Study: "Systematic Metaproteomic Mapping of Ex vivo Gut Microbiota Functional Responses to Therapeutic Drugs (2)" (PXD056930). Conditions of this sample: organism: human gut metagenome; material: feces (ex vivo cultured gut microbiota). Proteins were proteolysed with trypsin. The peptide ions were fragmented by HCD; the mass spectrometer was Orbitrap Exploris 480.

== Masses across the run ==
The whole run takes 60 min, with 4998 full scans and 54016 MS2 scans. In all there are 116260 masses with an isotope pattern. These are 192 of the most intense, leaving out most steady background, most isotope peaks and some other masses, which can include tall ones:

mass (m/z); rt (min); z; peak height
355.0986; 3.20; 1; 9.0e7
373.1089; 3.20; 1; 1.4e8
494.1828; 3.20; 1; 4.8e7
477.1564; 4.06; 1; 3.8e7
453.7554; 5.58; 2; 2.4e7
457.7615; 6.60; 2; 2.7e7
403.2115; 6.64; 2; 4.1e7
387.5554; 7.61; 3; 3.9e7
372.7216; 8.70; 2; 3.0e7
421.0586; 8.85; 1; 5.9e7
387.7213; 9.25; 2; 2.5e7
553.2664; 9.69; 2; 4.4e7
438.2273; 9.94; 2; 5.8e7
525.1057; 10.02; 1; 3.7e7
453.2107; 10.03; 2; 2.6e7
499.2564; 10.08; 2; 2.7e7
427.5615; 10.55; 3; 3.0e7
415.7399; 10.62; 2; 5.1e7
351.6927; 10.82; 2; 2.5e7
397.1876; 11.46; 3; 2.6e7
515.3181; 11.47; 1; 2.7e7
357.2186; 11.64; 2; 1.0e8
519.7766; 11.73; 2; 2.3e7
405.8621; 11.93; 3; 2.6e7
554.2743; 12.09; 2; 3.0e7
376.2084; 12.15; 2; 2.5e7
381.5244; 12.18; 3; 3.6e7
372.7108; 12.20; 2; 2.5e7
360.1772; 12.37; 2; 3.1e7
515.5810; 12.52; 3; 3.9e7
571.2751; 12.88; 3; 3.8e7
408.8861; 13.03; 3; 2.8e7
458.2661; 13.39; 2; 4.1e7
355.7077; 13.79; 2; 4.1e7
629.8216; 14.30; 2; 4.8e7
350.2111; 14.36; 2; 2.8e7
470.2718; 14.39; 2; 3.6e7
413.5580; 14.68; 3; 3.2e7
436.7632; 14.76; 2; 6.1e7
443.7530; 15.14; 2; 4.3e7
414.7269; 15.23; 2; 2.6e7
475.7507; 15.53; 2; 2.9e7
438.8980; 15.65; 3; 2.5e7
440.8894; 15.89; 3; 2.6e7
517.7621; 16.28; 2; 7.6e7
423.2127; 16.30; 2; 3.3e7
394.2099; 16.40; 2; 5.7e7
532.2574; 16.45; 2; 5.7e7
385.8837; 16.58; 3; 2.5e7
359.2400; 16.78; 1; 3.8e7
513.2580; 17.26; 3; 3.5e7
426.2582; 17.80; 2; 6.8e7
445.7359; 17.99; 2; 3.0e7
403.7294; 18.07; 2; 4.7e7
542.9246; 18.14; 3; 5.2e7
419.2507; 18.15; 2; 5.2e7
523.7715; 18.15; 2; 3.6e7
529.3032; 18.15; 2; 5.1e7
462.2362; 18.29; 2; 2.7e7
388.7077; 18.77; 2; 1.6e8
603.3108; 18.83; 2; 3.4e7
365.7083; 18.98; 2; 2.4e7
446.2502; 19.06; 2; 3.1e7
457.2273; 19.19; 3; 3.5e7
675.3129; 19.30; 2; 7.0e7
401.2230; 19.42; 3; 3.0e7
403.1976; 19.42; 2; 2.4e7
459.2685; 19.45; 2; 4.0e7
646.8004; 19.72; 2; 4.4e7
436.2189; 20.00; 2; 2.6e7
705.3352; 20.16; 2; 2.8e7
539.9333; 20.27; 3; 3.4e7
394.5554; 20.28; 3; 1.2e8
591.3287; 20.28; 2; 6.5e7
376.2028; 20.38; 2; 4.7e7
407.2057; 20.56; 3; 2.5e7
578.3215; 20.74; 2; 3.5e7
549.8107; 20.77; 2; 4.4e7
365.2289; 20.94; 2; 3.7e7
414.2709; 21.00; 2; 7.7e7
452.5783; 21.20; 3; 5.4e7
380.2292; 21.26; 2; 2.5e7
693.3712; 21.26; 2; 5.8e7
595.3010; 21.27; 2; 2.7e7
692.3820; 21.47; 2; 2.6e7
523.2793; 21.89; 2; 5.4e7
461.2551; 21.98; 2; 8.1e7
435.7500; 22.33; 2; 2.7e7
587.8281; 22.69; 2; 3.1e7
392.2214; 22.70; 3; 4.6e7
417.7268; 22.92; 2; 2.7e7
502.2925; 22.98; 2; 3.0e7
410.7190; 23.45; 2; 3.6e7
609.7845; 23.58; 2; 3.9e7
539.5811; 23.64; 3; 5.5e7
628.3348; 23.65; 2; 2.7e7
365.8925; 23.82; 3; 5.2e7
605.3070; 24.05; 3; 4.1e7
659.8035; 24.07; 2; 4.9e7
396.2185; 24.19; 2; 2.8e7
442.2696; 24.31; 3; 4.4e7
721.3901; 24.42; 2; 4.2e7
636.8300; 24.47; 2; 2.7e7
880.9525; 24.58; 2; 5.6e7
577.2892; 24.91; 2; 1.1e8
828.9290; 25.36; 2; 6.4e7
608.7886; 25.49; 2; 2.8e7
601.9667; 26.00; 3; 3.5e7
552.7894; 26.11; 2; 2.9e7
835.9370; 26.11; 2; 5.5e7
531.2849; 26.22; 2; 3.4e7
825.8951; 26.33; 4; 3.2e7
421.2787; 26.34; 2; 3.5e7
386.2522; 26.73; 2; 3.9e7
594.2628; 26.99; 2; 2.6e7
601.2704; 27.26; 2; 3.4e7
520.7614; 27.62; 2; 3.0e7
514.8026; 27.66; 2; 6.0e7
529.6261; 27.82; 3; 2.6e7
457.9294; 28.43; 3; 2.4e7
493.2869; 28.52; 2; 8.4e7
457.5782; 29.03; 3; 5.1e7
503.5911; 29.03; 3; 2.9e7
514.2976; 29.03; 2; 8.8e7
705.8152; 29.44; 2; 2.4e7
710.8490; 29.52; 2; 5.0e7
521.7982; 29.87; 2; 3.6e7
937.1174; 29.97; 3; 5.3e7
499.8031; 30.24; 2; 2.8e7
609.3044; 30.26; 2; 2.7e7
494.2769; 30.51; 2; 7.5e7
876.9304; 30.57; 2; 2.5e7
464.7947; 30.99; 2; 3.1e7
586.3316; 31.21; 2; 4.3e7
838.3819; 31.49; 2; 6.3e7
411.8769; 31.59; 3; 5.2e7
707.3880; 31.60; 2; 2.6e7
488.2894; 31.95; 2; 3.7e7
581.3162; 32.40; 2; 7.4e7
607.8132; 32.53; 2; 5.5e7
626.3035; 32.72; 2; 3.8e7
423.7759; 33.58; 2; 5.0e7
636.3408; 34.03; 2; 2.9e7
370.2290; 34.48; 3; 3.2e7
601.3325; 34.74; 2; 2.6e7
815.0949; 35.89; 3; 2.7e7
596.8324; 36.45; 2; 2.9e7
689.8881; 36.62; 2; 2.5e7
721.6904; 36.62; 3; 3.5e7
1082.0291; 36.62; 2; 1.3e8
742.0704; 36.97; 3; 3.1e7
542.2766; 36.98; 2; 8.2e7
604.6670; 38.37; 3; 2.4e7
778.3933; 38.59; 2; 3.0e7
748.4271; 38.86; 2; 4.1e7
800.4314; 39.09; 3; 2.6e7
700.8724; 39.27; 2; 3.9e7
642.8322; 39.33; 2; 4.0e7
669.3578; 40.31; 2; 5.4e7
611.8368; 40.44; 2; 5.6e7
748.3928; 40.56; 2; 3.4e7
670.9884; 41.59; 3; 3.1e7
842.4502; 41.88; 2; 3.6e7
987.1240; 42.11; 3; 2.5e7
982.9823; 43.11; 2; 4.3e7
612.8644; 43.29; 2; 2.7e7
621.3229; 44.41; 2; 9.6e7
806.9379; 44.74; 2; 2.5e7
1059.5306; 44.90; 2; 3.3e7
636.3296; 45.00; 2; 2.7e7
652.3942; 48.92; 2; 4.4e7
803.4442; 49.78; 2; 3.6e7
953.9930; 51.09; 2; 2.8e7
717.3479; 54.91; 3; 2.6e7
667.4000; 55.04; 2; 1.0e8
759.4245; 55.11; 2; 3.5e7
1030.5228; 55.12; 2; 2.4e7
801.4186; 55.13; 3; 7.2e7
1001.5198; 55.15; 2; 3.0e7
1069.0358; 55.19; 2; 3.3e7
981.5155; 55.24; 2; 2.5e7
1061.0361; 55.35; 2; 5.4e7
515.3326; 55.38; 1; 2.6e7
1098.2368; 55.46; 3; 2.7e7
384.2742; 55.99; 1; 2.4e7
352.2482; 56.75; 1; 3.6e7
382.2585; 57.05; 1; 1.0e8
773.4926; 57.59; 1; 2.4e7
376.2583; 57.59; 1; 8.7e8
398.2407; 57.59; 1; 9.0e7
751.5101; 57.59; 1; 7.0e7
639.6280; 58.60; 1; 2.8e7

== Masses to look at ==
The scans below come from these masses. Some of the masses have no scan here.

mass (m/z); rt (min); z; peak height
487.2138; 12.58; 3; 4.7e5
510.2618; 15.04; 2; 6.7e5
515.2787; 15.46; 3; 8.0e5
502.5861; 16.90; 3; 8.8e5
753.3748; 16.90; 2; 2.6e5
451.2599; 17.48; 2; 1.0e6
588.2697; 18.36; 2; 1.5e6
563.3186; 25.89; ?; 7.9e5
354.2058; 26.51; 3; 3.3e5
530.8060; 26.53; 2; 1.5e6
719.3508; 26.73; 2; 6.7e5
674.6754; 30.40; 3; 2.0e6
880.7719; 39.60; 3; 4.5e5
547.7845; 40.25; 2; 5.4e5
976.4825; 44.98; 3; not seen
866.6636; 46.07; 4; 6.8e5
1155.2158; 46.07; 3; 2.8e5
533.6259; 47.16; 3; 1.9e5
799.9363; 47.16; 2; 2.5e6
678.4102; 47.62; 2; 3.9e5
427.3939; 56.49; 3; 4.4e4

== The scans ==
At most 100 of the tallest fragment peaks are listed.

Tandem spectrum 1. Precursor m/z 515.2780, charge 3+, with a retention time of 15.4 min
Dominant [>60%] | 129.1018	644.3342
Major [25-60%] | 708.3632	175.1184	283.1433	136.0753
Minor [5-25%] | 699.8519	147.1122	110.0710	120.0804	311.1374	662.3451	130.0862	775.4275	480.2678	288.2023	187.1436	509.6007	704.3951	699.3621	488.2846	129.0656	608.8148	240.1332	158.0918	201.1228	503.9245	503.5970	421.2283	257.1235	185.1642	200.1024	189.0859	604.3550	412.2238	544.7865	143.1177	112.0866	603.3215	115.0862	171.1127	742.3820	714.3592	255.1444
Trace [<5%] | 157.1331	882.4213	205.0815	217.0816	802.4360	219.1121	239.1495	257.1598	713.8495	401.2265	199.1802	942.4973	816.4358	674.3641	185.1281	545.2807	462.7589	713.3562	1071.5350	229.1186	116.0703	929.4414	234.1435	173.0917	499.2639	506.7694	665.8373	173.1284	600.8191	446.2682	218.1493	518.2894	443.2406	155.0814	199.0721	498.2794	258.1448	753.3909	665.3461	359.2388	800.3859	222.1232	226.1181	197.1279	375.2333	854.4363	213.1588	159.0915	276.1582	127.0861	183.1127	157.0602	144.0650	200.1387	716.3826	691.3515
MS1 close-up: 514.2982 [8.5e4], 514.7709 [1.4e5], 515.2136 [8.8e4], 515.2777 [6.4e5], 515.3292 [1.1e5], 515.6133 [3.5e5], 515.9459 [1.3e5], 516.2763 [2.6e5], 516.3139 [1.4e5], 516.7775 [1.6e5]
Match: KQAQESIRDEALR, probability 0.99
Fragment annotation: 175.1184: y1+ | 288.2023: y2+ | 359.2388: y3+ | 488.2846: y4+ | 480.2678: y8++ | 544.7865: y9++ | 608.8148: y10++ | 644.3342: y11++ | 708.3632: y12++ | 257.1598: b2+ | 158.0918: y1-NH3+ | 742.3820: y6-NH3+ | 942.4973: y8-NH3+ | 1071.5350: y9-NH3+ | 699.3621: y12-H2O++ | 699.8519: y12-NH3++ | 239.1495: b2-H2O+ | 240.1332: b2-NH3+ | 120.0804: b2-H2O++ | 509.6007: parent-NH3+++ | 112.0866: imm R-NH3

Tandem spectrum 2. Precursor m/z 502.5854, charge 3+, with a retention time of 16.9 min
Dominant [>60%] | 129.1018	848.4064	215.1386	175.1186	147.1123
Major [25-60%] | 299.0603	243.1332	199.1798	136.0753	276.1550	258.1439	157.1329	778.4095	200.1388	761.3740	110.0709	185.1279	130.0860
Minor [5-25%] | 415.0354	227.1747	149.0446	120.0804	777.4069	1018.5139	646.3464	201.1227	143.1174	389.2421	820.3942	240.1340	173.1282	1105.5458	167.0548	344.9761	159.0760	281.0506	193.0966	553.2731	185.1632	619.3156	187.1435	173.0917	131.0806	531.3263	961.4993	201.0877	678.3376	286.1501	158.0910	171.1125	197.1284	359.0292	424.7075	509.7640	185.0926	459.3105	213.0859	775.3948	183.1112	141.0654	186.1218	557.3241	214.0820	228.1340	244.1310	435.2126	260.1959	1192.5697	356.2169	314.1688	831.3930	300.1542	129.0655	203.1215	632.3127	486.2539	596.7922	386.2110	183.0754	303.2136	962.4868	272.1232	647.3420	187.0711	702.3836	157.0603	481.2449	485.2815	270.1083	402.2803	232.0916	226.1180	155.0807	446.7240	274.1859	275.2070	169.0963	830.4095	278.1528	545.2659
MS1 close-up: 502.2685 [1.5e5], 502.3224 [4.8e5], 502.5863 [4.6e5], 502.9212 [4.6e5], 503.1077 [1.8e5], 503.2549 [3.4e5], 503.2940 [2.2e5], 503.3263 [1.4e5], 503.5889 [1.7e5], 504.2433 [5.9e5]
Match: IEASSGLSDDEVKR, probability 0.99
Fragment annotation: 175.1186: y1+ | 303.2136: y2+ | 402.2803: y3+ | 531.3263: y4+ | 646.3464: y5+ | 761.3740: y6+ | 848.4064: y7+ | 424.7075: y7++ | 961.4993: y8+ | 481.2449: y8++ | 1018.5139: y9+ | 509.7640: y9++ | 1105.5458: y10+ | 553.2731: y10++ | 1192.5697: y11+ | 596.7922: y11++ | 632.3127: y12++ | 243.1332: b2+ | 314.1688: b3+ | 545.2659: b6+ | 158.0910: y1-NH3+ | 830.4095: y7-H2O+ | 831.3930: y7-NH3+ | 215.1386: a2+ | 214.0820: SSG-H2O internal | 232.0916: SSG internal | 240.1340: SGL-H2O internal | 258.1439: SGL internal

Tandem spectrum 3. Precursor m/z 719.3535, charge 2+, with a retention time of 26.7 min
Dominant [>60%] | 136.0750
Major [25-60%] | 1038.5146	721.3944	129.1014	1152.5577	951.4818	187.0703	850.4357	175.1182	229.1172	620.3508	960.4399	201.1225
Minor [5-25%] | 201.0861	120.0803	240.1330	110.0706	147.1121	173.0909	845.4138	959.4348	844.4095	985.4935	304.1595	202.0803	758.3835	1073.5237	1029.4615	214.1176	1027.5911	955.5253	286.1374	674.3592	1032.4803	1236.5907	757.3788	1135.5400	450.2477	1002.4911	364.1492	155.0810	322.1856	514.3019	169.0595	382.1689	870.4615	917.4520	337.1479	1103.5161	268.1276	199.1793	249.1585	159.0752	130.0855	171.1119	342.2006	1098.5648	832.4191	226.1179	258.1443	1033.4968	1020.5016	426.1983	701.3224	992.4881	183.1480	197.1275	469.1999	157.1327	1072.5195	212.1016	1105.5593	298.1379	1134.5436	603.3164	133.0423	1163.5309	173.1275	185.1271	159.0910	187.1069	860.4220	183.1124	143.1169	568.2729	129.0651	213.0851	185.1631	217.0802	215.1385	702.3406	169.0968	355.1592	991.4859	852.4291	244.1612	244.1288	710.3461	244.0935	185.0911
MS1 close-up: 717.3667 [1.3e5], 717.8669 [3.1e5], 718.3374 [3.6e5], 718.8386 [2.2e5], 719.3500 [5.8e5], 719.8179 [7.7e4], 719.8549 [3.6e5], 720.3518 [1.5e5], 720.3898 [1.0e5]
Match: unidentified

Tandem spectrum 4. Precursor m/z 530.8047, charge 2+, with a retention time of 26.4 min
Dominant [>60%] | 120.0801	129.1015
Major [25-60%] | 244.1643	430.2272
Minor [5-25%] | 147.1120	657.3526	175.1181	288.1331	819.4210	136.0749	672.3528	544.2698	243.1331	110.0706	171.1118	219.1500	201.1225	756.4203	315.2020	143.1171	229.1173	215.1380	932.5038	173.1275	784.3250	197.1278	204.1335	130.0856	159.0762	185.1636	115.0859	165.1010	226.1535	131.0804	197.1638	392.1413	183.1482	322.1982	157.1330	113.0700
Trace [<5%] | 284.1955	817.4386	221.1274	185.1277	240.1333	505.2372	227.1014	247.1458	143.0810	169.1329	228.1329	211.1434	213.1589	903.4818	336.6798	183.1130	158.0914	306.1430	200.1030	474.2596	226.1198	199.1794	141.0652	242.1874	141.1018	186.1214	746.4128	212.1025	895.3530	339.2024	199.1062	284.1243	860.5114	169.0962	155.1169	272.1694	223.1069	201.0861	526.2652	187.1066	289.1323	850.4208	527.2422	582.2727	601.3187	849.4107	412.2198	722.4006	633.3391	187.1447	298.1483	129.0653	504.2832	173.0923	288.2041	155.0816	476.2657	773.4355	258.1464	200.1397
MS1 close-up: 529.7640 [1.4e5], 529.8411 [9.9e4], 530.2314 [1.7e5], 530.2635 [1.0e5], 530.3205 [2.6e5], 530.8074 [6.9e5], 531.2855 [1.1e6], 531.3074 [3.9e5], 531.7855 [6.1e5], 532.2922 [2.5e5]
Match: KLFDEIAPK, probability 0.99
Fragment annotation: 147.1120: y1+ | 244.1643: y2+ | 315.2020: y3+ | 672.3528: y6+ | 336.6798: y6++ | 819.4210: y7+ | 932.5038: y8+ | 242.1874: b2+ | 504.2832: b4+ | 817.4386: b7+ | 129.1015: y1-H2O+ | 130.0856: y1-NH3+ | 226.1535: y2-H2O+ | 392.1413: FDE internal | 120.0801: imm F

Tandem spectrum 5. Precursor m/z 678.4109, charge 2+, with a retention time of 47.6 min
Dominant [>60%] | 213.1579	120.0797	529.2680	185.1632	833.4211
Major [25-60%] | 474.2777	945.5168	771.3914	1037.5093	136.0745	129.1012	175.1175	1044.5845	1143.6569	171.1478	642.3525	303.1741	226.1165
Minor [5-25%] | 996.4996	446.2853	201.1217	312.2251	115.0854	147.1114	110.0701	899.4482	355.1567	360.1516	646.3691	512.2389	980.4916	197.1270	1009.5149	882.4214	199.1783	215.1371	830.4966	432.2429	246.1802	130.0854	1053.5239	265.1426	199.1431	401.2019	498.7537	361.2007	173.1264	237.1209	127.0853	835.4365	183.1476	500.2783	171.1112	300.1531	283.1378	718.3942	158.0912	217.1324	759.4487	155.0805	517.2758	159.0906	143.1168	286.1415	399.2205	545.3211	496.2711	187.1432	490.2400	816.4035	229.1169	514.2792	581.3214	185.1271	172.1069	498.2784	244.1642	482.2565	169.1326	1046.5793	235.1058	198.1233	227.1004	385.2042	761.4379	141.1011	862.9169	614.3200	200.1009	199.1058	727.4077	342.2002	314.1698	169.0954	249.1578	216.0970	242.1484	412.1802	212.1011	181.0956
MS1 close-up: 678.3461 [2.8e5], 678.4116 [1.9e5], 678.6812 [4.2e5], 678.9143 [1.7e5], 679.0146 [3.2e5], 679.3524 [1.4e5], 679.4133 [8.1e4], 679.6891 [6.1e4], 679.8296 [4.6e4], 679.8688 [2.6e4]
Match: LVVVDALTLADVK, probability 0.99
Fragment annotation: 147.1114: y1+ | 246.1802: y2+ | 361.2007: y3+ | 432.2429: y4+ | 545.3211: y5+ | 646.3691: y6+ | 759.4487: y7+ | 830.4966: y8+ | 945.5168: y9+ | 1044.5845: y10+ | 1143.6569: y11+ | 213.1579: b2+ | 312.2251: b3+ | 129.1012: y1-H2O+ | 130.0854: y1-NH3+ | 514.2792: y10-NH3++ | 185.1632: a2+ | 300.1531: DAL internal | 314.1698: VVD internal | 385.2042: VVDA internal | 399.2205: VDAL internal | 401.2019: DALT internal
Likely co-fragmented peptide: RFGIPFDFGPQEIPEQR (3+, m/z 678.34): 175.1175: y1+ | 303.1741: y2+ | 474.2777: b4+ | 529.2680: y4+ | 642.3525: y5+ | 718.3942: b6+ | 771.3914: y6+ | 833.4211: b7+ | 899.4482: y7+ | 980.4916: b8+ | 996.4996: y8+ | 1037.5093: b9+ | 1053.5239: y9+

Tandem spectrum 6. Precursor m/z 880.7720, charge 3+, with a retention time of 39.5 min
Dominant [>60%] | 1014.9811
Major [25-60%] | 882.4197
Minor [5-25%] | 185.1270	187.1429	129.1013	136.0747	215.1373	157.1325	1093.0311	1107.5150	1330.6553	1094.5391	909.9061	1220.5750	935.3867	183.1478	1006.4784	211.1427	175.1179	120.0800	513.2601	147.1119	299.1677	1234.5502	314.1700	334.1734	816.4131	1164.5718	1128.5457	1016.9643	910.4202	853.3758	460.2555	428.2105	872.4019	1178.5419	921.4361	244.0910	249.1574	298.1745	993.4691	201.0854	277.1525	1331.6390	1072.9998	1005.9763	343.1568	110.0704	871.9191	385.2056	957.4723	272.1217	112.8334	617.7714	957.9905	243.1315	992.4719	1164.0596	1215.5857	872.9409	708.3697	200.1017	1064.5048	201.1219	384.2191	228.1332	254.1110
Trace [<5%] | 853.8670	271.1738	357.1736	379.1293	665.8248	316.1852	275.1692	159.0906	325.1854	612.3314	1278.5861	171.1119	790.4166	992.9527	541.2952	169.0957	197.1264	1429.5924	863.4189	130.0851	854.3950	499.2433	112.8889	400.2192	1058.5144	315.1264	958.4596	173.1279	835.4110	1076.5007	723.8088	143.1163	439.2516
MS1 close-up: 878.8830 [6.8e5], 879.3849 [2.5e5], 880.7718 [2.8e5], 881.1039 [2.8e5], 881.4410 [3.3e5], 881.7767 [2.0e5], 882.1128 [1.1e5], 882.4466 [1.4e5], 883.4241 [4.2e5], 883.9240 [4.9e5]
Match: ALEAAGVPIIGTTPDAIDC(cam)AEDRER, probability 0.99
Fragment annotation: 175.1179: y1+ | 460.2555: y3+ | 935.3867: y7+ | 1234.5502: y10+ | 617.7714: y10++ | 723.8088: y12++ | 853.3758: y15++ | 909.9061: y16++ | 1014.9811: y18++ | 1064.5048: y19++ | 1093.0311: y20++ | 1128.5457: y21++ | 1164.0596: y22++ | 185.1270: b2+ | 314.1700: b3+ | 385.2056: b4+ | 513.2601: b6+ | 612.3314: b7+ | 1429.5924: y12-NH3+ | 957.4723: y17-H2O++ | 1005.9763: y18-H2O++ | 1006.4784: y18-NH3++ | 157.1325: a2+ | 200.1017: AAG internal | 228.1332: AGV internal | 254.1110: EAA-H2O internal | 272.1217: EAA internal | 325.1854: AGVP internal | 357.1736: GTTP internal
Likely co-fragmented peptide: LANELLDAMNNTGASVK (2+, m/z 880.95): 147.1119: y1+ | 299.1677: b3+ | 428.2105: b4+ | 541.2952: b5+ | 921.4361: y9+ | 992.4719: y10+

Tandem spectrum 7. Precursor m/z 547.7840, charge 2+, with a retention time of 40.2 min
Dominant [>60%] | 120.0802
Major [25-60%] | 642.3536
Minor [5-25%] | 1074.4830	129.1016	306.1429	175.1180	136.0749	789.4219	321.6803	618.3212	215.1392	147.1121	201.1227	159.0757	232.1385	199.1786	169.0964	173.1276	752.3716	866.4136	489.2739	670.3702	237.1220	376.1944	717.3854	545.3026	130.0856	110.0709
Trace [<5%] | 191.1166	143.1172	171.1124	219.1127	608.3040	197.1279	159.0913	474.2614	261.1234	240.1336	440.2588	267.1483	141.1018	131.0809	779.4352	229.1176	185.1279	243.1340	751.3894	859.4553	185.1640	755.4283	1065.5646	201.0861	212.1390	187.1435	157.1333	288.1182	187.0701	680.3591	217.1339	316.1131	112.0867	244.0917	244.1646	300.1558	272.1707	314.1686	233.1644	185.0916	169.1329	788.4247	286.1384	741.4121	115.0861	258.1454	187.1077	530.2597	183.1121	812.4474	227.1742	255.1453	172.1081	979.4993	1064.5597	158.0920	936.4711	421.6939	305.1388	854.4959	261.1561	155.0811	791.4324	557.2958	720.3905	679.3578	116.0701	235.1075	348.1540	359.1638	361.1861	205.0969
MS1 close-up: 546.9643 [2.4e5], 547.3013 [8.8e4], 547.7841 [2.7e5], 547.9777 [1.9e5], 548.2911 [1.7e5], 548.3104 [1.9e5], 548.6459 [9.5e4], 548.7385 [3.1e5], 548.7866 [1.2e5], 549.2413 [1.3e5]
Match: TGFFPALEGR, probability 0.99
Fragment annotation: 175.1180: y1+ | 232.1385: y2+ | 474.2614: y4+ | 545.3026: y5+ | 642.3536: y6+ | 321.6803: y6++ | 789.4219: y7+ | 159.0757: b2+ | 306.1429: b3+ | 158.0920: y1-NH3+ | 131.0809: a2+ | 300.1558: LEG internal | 314.1686: ALE internal | 112.0867: imm R-NH3 | 120.0802: imm F

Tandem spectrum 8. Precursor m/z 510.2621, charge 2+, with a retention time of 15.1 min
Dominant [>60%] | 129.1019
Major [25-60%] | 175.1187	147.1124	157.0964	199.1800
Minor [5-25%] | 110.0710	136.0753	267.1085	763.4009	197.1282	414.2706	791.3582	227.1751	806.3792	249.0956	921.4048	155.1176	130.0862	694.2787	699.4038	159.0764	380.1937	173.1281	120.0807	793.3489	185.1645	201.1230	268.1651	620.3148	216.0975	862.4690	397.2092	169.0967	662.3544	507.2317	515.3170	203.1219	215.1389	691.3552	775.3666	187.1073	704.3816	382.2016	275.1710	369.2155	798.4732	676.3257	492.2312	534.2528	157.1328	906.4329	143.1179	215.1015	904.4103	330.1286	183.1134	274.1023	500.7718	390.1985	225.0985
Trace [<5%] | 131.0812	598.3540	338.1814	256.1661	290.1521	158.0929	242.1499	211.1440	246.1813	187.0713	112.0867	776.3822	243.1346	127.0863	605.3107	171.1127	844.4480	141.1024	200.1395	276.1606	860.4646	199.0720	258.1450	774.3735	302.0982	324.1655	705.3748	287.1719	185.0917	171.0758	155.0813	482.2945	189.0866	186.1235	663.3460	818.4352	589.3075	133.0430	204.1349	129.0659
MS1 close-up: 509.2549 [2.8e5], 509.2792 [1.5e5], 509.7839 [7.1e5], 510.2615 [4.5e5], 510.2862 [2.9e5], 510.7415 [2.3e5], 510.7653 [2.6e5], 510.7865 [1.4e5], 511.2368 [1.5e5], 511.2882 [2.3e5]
Match: ILVC(cam)GSN(deam)GKA, probability 0.90
Fragment annotation: 275.1710: y3+ | 390.1985: y4+ | 534.2528: y6+ | 694.2787: y7+ | 793.3489: y8+ | 906.4329: y9+ | 227.1751: b2+ | 200.1395: y2-H2O+ | 201.1230: y2-NH3+ | 258.1450: y3-NH3+ | 199.1800: a2+ | 133.0430: imm C(cam)

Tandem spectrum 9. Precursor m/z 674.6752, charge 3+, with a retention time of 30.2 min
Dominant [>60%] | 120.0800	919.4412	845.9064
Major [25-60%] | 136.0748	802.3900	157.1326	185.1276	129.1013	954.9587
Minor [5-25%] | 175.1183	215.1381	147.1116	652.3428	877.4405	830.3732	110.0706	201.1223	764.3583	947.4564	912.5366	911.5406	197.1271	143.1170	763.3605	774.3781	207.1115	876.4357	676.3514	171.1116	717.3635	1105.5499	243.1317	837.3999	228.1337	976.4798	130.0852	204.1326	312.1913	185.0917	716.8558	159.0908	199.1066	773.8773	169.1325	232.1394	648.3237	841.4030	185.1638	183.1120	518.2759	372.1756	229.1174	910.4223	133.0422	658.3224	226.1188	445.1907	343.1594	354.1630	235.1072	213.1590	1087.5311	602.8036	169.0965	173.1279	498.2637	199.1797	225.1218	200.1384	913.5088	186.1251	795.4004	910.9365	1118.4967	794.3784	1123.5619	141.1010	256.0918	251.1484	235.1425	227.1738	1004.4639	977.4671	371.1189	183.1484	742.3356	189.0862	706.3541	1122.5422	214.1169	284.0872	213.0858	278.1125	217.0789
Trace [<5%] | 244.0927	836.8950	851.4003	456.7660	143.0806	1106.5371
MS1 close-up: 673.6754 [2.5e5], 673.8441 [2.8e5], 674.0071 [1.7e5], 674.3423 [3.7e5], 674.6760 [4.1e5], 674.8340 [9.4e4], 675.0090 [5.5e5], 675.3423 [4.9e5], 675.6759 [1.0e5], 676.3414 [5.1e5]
Match: LAFSGNEVTRPVISEC(cam)SR, probability 0.99
Fragment annotation: 175.1183: y1+ | 947.4564: y8+ | 602.8036: y10++ | 652.3428: y11++ | 716.8558: y12++ | 773.8773: y13++ | 802.3900: y14++ | 845.9064: y15++ | 954.9587: y17++ | 185.1276: b2+ | 919.4412: b9+ | 836.8950: y15-H2O++ | 837.3999: y15-NH3++ | 910.4223: y16-H2O++ | 910.9365: y16-NH3++ | 157.1326: a2+ | 343.1594: NEV internal | 120.0800: imm F | 133.0422: imm C(cam) | 717.3635: y12++ isotope | 774.3781: y13++ isotope

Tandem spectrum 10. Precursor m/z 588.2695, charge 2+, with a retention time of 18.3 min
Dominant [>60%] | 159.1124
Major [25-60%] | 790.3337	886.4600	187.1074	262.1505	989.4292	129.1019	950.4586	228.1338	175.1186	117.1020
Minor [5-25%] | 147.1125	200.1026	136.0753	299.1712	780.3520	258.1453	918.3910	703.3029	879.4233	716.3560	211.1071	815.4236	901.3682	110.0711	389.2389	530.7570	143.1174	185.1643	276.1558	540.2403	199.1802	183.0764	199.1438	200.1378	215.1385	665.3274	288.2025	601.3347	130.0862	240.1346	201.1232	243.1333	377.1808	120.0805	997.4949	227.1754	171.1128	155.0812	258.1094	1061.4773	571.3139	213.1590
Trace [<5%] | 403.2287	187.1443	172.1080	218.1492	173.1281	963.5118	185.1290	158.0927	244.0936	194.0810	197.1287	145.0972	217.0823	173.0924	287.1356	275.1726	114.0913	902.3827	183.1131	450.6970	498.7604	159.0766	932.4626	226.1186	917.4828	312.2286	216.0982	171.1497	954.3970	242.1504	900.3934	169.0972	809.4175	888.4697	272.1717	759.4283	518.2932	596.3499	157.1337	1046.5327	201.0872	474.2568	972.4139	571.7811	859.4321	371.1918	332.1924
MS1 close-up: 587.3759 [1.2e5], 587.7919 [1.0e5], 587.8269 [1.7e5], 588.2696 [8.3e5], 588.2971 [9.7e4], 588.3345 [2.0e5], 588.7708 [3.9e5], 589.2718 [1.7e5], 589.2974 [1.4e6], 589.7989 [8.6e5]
Match: SVAQSYYDSR, probability 0.99
Fragment annotation: 175.1186: y1+ | 262.1505: y2+ | 377.1808: y3+ | 540.2403: y4+ | 703.3029: y5+ | 790.3337: y6+ | 918.3910: y7+ | 989.4292: y8+ | 187.1074: b2+ | 258.1453: b3+ | 158.0927: y1-NH3+ | 901.3682: y7-NH3+ | 450.6970: y7-H2O++ | 169.0972: b2-H2O+ | 240.1346: b3-H2O+ | 159.1124: a2+ | 287.1356: AQS internal | 299.1712: VAQ internal | 136.0753: imm Y

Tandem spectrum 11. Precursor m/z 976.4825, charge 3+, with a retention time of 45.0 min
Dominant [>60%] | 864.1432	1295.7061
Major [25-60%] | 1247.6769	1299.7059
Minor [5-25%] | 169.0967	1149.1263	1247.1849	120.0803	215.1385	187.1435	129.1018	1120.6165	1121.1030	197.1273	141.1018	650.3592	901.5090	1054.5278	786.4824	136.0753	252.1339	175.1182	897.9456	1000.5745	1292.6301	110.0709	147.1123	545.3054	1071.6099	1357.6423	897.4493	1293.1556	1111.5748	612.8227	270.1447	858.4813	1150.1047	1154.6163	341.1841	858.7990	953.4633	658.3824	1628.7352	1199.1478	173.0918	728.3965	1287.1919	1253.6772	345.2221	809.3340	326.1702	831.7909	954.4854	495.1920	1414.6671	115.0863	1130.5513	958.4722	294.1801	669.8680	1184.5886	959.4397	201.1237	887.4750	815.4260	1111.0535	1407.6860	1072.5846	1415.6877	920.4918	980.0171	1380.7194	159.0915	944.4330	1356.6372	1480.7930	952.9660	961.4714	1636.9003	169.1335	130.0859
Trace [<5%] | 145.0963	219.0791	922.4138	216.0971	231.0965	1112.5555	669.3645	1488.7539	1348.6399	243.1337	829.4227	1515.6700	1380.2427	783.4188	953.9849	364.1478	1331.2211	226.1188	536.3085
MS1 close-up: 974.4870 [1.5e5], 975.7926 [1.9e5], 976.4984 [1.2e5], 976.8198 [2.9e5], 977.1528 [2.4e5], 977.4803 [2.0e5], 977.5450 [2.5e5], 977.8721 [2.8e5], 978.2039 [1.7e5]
Match: ITESEFLWQHNQDPMAVDKLAEGIR, probability 0.99
Fragment annotation: 175.1182: y1+ | 345.2221: y3+ | 545.3054: y5+ | 658.3824: y6+ | 786.4824: y7+ | 901.5090: y8+ | 1000.5745: y9+ | 1071.6099: y10+ | 536.3085: y10++ | 1299.7059: y12+ | 650.3592: y12++ | 897.4493: y16++ | 961.4714: y17++ | 1054.5278: y18++ | 1111.0535: y19++ | 1184.5886: y20++ | 1292.6301: y22++ | 1407.6860: y24++ | 215.1385: b2+ | 1628.7352: b13+ | 952.9660: y17-NH3++ | 1348.6399: y23-NH3++ | 197.1273: b2-H2O+ | 326.1702: b3-H2O+ | 187.1435: a2+ | 364.1478: SEF internal | 495.1920: HNQD internal | 110.0709: imm H | 120.0803: imm F | 159.0915: imm W | 897.9456: y16++ isotope | 953.4633: y17-NH3++ isotope

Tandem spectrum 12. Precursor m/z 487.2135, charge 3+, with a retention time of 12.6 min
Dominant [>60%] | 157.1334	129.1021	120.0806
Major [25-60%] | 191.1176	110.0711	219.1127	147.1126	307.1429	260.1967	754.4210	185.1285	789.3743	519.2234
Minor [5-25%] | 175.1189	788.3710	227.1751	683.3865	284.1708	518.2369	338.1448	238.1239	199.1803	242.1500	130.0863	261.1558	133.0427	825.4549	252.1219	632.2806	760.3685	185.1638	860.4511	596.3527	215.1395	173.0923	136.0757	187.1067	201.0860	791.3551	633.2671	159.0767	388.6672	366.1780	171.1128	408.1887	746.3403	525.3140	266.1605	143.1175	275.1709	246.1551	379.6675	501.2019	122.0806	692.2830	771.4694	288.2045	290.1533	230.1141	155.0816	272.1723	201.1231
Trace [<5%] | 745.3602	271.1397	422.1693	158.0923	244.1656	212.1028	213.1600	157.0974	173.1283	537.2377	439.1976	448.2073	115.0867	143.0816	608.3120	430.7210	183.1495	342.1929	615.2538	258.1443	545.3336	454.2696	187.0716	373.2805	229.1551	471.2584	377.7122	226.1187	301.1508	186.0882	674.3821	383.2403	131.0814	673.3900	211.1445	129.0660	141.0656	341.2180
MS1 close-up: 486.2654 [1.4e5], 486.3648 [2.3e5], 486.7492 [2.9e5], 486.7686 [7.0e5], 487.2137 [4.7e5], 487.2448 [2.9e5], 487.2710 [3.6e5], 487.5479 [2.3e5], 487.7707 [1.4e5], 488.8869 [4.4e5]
Match: HLDHGDTFETC(cam)K, probability 0.99
Fragment annotation: 147.1126: y1+ | 307.1429: y2+ | 408.1887: y3+ | 537.2377: y4+ | 366.1780: b3+ | 252.1219: b4++ | 338.1448: b6++ | 388.6672: b7++ | 129.1021: y1-H2O+ | 130.0863: y1-NH3+ | 519.2234: y4-H2O+ | 379.6675: b7-H2O++ | 110.0711: imm H | 120.0806: imm F | 133.0427: imm C(cam)

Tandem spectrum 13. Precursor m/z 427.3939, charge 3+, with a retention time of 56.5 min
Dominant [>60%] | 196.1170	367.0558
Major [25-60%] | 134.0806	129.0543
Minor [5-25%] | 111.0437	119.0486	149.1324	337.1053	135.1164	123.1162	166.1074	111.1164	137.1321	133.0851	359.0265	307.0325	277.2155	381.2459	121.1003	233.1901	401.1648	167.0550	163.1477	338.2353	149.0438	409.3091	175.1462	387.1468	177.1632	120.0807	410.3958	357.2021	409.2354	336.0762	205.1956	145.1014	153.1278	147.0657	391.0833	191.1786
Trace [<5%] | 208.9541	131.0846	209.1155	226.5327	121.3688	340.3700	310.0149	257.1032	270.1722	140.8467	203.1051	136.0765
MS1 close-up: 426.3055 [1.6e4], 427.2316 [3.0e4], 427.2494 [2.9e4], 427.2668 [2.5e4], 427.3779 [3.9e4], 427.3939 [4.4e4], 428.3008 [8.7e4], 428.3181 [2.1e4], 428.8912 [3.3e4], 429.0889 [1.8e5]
Match: no peptide assigned

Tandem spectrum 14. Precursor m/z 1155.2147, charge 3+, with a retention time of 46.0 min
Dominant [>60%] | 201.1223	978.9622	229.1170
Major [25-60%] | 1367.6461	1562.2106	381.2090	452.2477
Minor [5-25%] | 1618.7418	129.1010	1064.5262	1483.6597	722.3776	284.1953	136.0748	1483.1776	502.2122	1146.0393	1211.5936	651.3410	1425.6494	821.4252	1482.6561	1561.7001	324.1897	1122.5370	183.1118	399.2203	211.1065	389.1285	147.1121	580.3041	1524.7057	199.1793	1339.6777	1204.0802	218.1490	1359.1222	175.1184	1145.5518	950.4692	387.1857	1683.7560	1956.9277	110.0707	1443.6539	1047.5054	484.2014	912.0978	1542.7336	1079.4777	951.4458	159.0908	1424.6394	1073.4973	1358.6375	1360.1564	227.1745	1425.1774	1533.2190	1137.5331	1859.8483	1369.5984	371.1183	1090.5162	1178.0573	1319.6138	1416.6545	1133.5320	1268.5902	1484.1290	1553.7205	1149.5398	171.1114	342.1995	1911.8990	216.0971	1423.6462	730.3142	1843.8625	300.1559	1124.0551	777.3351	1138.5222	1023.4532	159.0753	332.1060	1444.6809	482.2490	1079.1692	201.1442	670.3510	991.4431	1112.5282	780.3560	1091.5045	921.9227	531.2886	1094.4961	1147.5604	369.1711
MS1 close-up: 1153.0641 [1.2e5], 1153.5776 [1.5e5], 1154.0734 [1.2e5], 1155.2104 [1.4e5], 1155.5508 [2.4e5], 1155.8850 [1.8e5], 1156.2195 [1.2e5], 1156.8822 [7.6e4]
Match: EVLGTDDPTEVQSHLSDWDKFNEVAAQAYAK, probability 0.99
Fragment annotation: 147.1121: y1+ | 218.1490: y2+ | 381.2090: y3+ | 452.2477: y4+ | 580.3041: y5+ | 651.3410: y6+ | 722.3776: y7+ | 950.4692: y9+ | 1064.5262: y10+ | 1211.5936: y11+ | 1339.6777: y12+ | 670.3510: y12++ | 921.9227: y16++ | 1090.5162: y19++ | 1204.0802: y21++ | 1268.5902: y22++ | 1367.6461: y24++ | 1425.1774: y25++ | 1482.6561: y26++ | 1533.2190: y27++ | 1561.7001: y28++ | 1079.1692: y29+++ | 229.1170: b2+ | 342.1995: b3+ | 399.2203: b4+ | 730.3142: b7+ | 129.1010: y1-H2O+ | 1047.5054: y10-NH3+ | 1145.5518: y20-H2O++ | 1146.0393: y20-NH3++ | 1358.6375: y24-H2O++ | 1359.1222: y24-NH3++ | 1416.6545: y25-NH3++ | 1524.7057: y27-NH3++ | 211.1065: b2-H2O+ | 324.1897: b3-H2O+ | 482.2490: b5-H2O+ | 1138.5222: b11-H2O+ | 201.1223: a2+ | 1149.5398: parent-NH3+++ | 159.0753: GT internal | 171.1114: LG internal | 216.0971: QS internal | 332.1060: TDD internal | 387.1857: LGTD internal | 389.1285: GTDD internal | 110.0707: imm H | 136.0748: imm Y | 159.0908: imm W | 1562.2106: y28++ isotope

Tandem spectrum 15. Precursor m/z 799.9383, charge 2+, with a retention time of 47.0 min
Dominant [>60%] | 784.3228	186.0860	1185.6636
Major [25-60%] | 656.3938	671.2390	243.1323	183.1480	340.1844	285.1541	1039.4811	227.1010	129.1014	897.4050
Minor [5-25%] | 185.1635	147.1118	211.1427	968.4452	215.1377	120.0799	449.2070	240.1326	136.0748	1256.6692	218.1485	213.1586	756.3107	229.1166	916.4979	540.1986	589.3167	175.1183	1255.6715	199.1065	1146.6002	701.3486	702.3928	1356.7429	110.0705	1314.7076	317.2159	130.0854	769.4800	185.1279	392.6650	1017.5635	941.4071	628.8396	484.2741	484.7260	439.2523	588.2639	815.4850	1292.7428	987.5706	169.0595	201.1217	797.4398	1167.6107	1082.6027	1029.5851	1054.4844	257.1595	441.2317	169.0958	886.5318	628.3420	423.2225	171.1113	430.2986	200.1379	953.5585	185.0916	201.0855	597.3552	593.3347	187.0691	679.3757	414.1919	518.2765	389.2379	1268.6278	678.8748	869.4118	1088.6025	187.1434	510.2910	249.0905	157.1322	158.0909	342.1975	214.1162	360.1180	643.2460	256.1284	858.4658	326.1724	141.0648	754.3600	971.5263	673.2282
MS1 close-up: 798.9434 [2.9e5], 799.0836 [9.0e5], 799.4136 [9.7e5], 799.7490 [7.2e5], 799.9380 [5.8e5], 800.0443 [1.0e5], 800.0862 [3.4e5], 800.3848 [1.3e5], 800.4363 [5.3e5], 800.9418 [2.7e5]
Match: ANVEPTTALIAELEK, probability 0.99
Fragment annotation: 147.1118: y1+ | 389.2379: y3+ | 518.2765: y4+ | 589.3167: y5+ | 702.3928: y6+ | 815.4850: y7+ | 886.5318: y8+ | 987.5706: y9+ | 1088.6025: y10+ | 1185.6636: y11+ | 593.3347: y11++ | 1314.7076: y12+ | 186.0860: b2+ | 285.1541: b3+ | 414.1919: b4+ | 129.1014: y1-H2O+ | 130.0854: y1-NH3+ | 169.0595: b2-NH3+ | 158.0909: a2+ | 257.1595: a3+ | 484.2741: PTTAL internal | 597.3552: PTTALI internal
Likely co-fragmented peptide: HGETDMIIAAPIETM(ox)IPEIVAK (3+, m/z 799.08): 218.1485: y2+ | 317.2159: y3+ | 430.2986: y4+ | 540.1986: b5+ | 656.3938: y6+ | 671.2390: b6+ | 769.4800: y7+ | 784.3228: b7+ | 897.4050: b8+ | 968.4452: b9+ | 1017.5635: y9+ | 1039.4811: b10+ | 1146.6002: y10+ | 1356.7429: y12+

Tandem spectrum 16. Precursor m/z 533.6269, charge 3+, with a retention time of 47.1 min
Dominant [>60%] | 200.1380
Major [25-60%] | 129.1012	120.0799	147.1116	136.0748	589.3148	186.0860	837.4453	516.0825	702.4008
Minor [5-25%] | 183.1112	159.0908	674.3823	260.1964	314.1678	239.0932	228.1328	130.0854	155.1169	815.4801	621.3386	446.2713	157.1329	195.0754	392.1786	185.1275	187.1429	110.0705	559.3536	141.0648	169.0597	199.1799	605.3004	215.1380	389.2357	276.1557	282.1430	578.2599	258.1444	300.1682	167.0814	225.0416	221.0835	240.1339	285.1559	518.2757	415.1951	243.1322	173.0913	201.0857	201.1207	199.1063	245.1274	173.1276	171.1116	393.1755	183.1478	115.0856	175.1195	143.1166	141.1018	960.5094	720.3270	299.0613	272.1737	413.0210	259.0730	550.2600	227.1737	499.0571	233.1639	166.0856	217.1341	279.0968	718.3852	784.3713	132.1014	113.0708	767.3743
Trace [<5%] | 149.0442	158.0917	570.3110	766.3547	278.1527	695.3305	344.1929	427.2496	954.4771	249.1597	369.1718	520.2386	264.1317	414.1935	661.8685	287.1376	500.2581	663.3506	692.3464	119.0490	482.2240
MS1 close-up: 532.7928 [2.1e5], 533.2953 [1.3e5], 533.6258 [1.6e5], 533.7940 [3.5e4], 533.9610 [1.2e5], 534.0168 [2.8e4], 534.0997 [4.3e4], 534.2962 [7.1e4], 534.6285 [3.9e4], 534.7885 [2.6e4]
The same neutral mass as scan 15, in a different charge state and at about the same time. Shared peaks include that scan's b3+, b4+, y1+, y3+, y4+, y5+, y6+ and y7+.
Match: ANVEPTTALIAELEK, probability 0.99
Fragment annotation: 147.1116: y1+ | 276.1557: y2+ | 389.2357: y3+ | 518.2757: y4+ | 589.3148: y5+ | 702.4008: y6+ | 815.4801: y7+ | 186.0860: b2+ | 285.1559: b3+ | 414.1935: b4+ | 784.3713: b8+ | 129.1012: y1-H2O+ | 130.0854: y1-NH3+ | 258.1444: y2-H2O+ | 500.2581: y4-H2O+ | 169.0597: b2-NH3+ | 695.3305: b7-H2O+ | 766.3547: b8-H2O+ | 158.0917: a2+ | 314.1678: IAE internal | 427.2496: LIAE internal

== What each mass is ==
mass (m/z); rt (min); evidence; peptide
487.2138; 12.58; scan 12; HLDHGDTFETC(cam)K
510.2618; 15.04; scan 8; ILVC(cam)GSN(deam)GKA
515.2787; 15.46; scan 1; KQAQESIRDEALR
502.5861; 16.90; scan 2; IEASSGLSDDEVKR
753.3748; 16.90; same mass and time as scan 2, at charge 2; IEASSGLSDDEVKR
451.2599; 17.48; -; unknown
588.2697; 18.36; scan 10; SVAQSYYDSR
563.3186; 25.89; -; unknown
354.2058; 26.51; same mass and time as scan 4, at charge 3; KLFDEIAPK
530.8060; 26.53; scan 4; KLFDEIAPK
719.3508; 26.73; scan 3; unknown
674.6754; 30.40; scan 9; LAFSGNEVTRPVISEC(cam)SR
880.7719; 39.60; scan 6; ALEAAGVPIIGTTPDAIDC(cam)AEDRER
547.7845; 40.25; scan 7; TGFFPALEGR
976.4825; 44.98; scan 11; ITESEFLWQHNQDPMAVDKLAEGIR
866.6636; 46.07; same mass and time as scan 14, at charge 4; EVLGTDDPTEVQSHLSDWDKFNEVAAQAYAK
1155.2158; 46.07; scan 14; EVLGTDDPTEVQSHLSDWDKFNEVAAQAYAK
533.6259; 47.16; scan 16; ANVEPTTALIAELEK
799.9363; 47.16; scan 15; ANVEPTTALIAELEK
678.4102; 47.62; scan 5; LVVVDALTLADVK
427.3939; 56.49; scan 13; unknown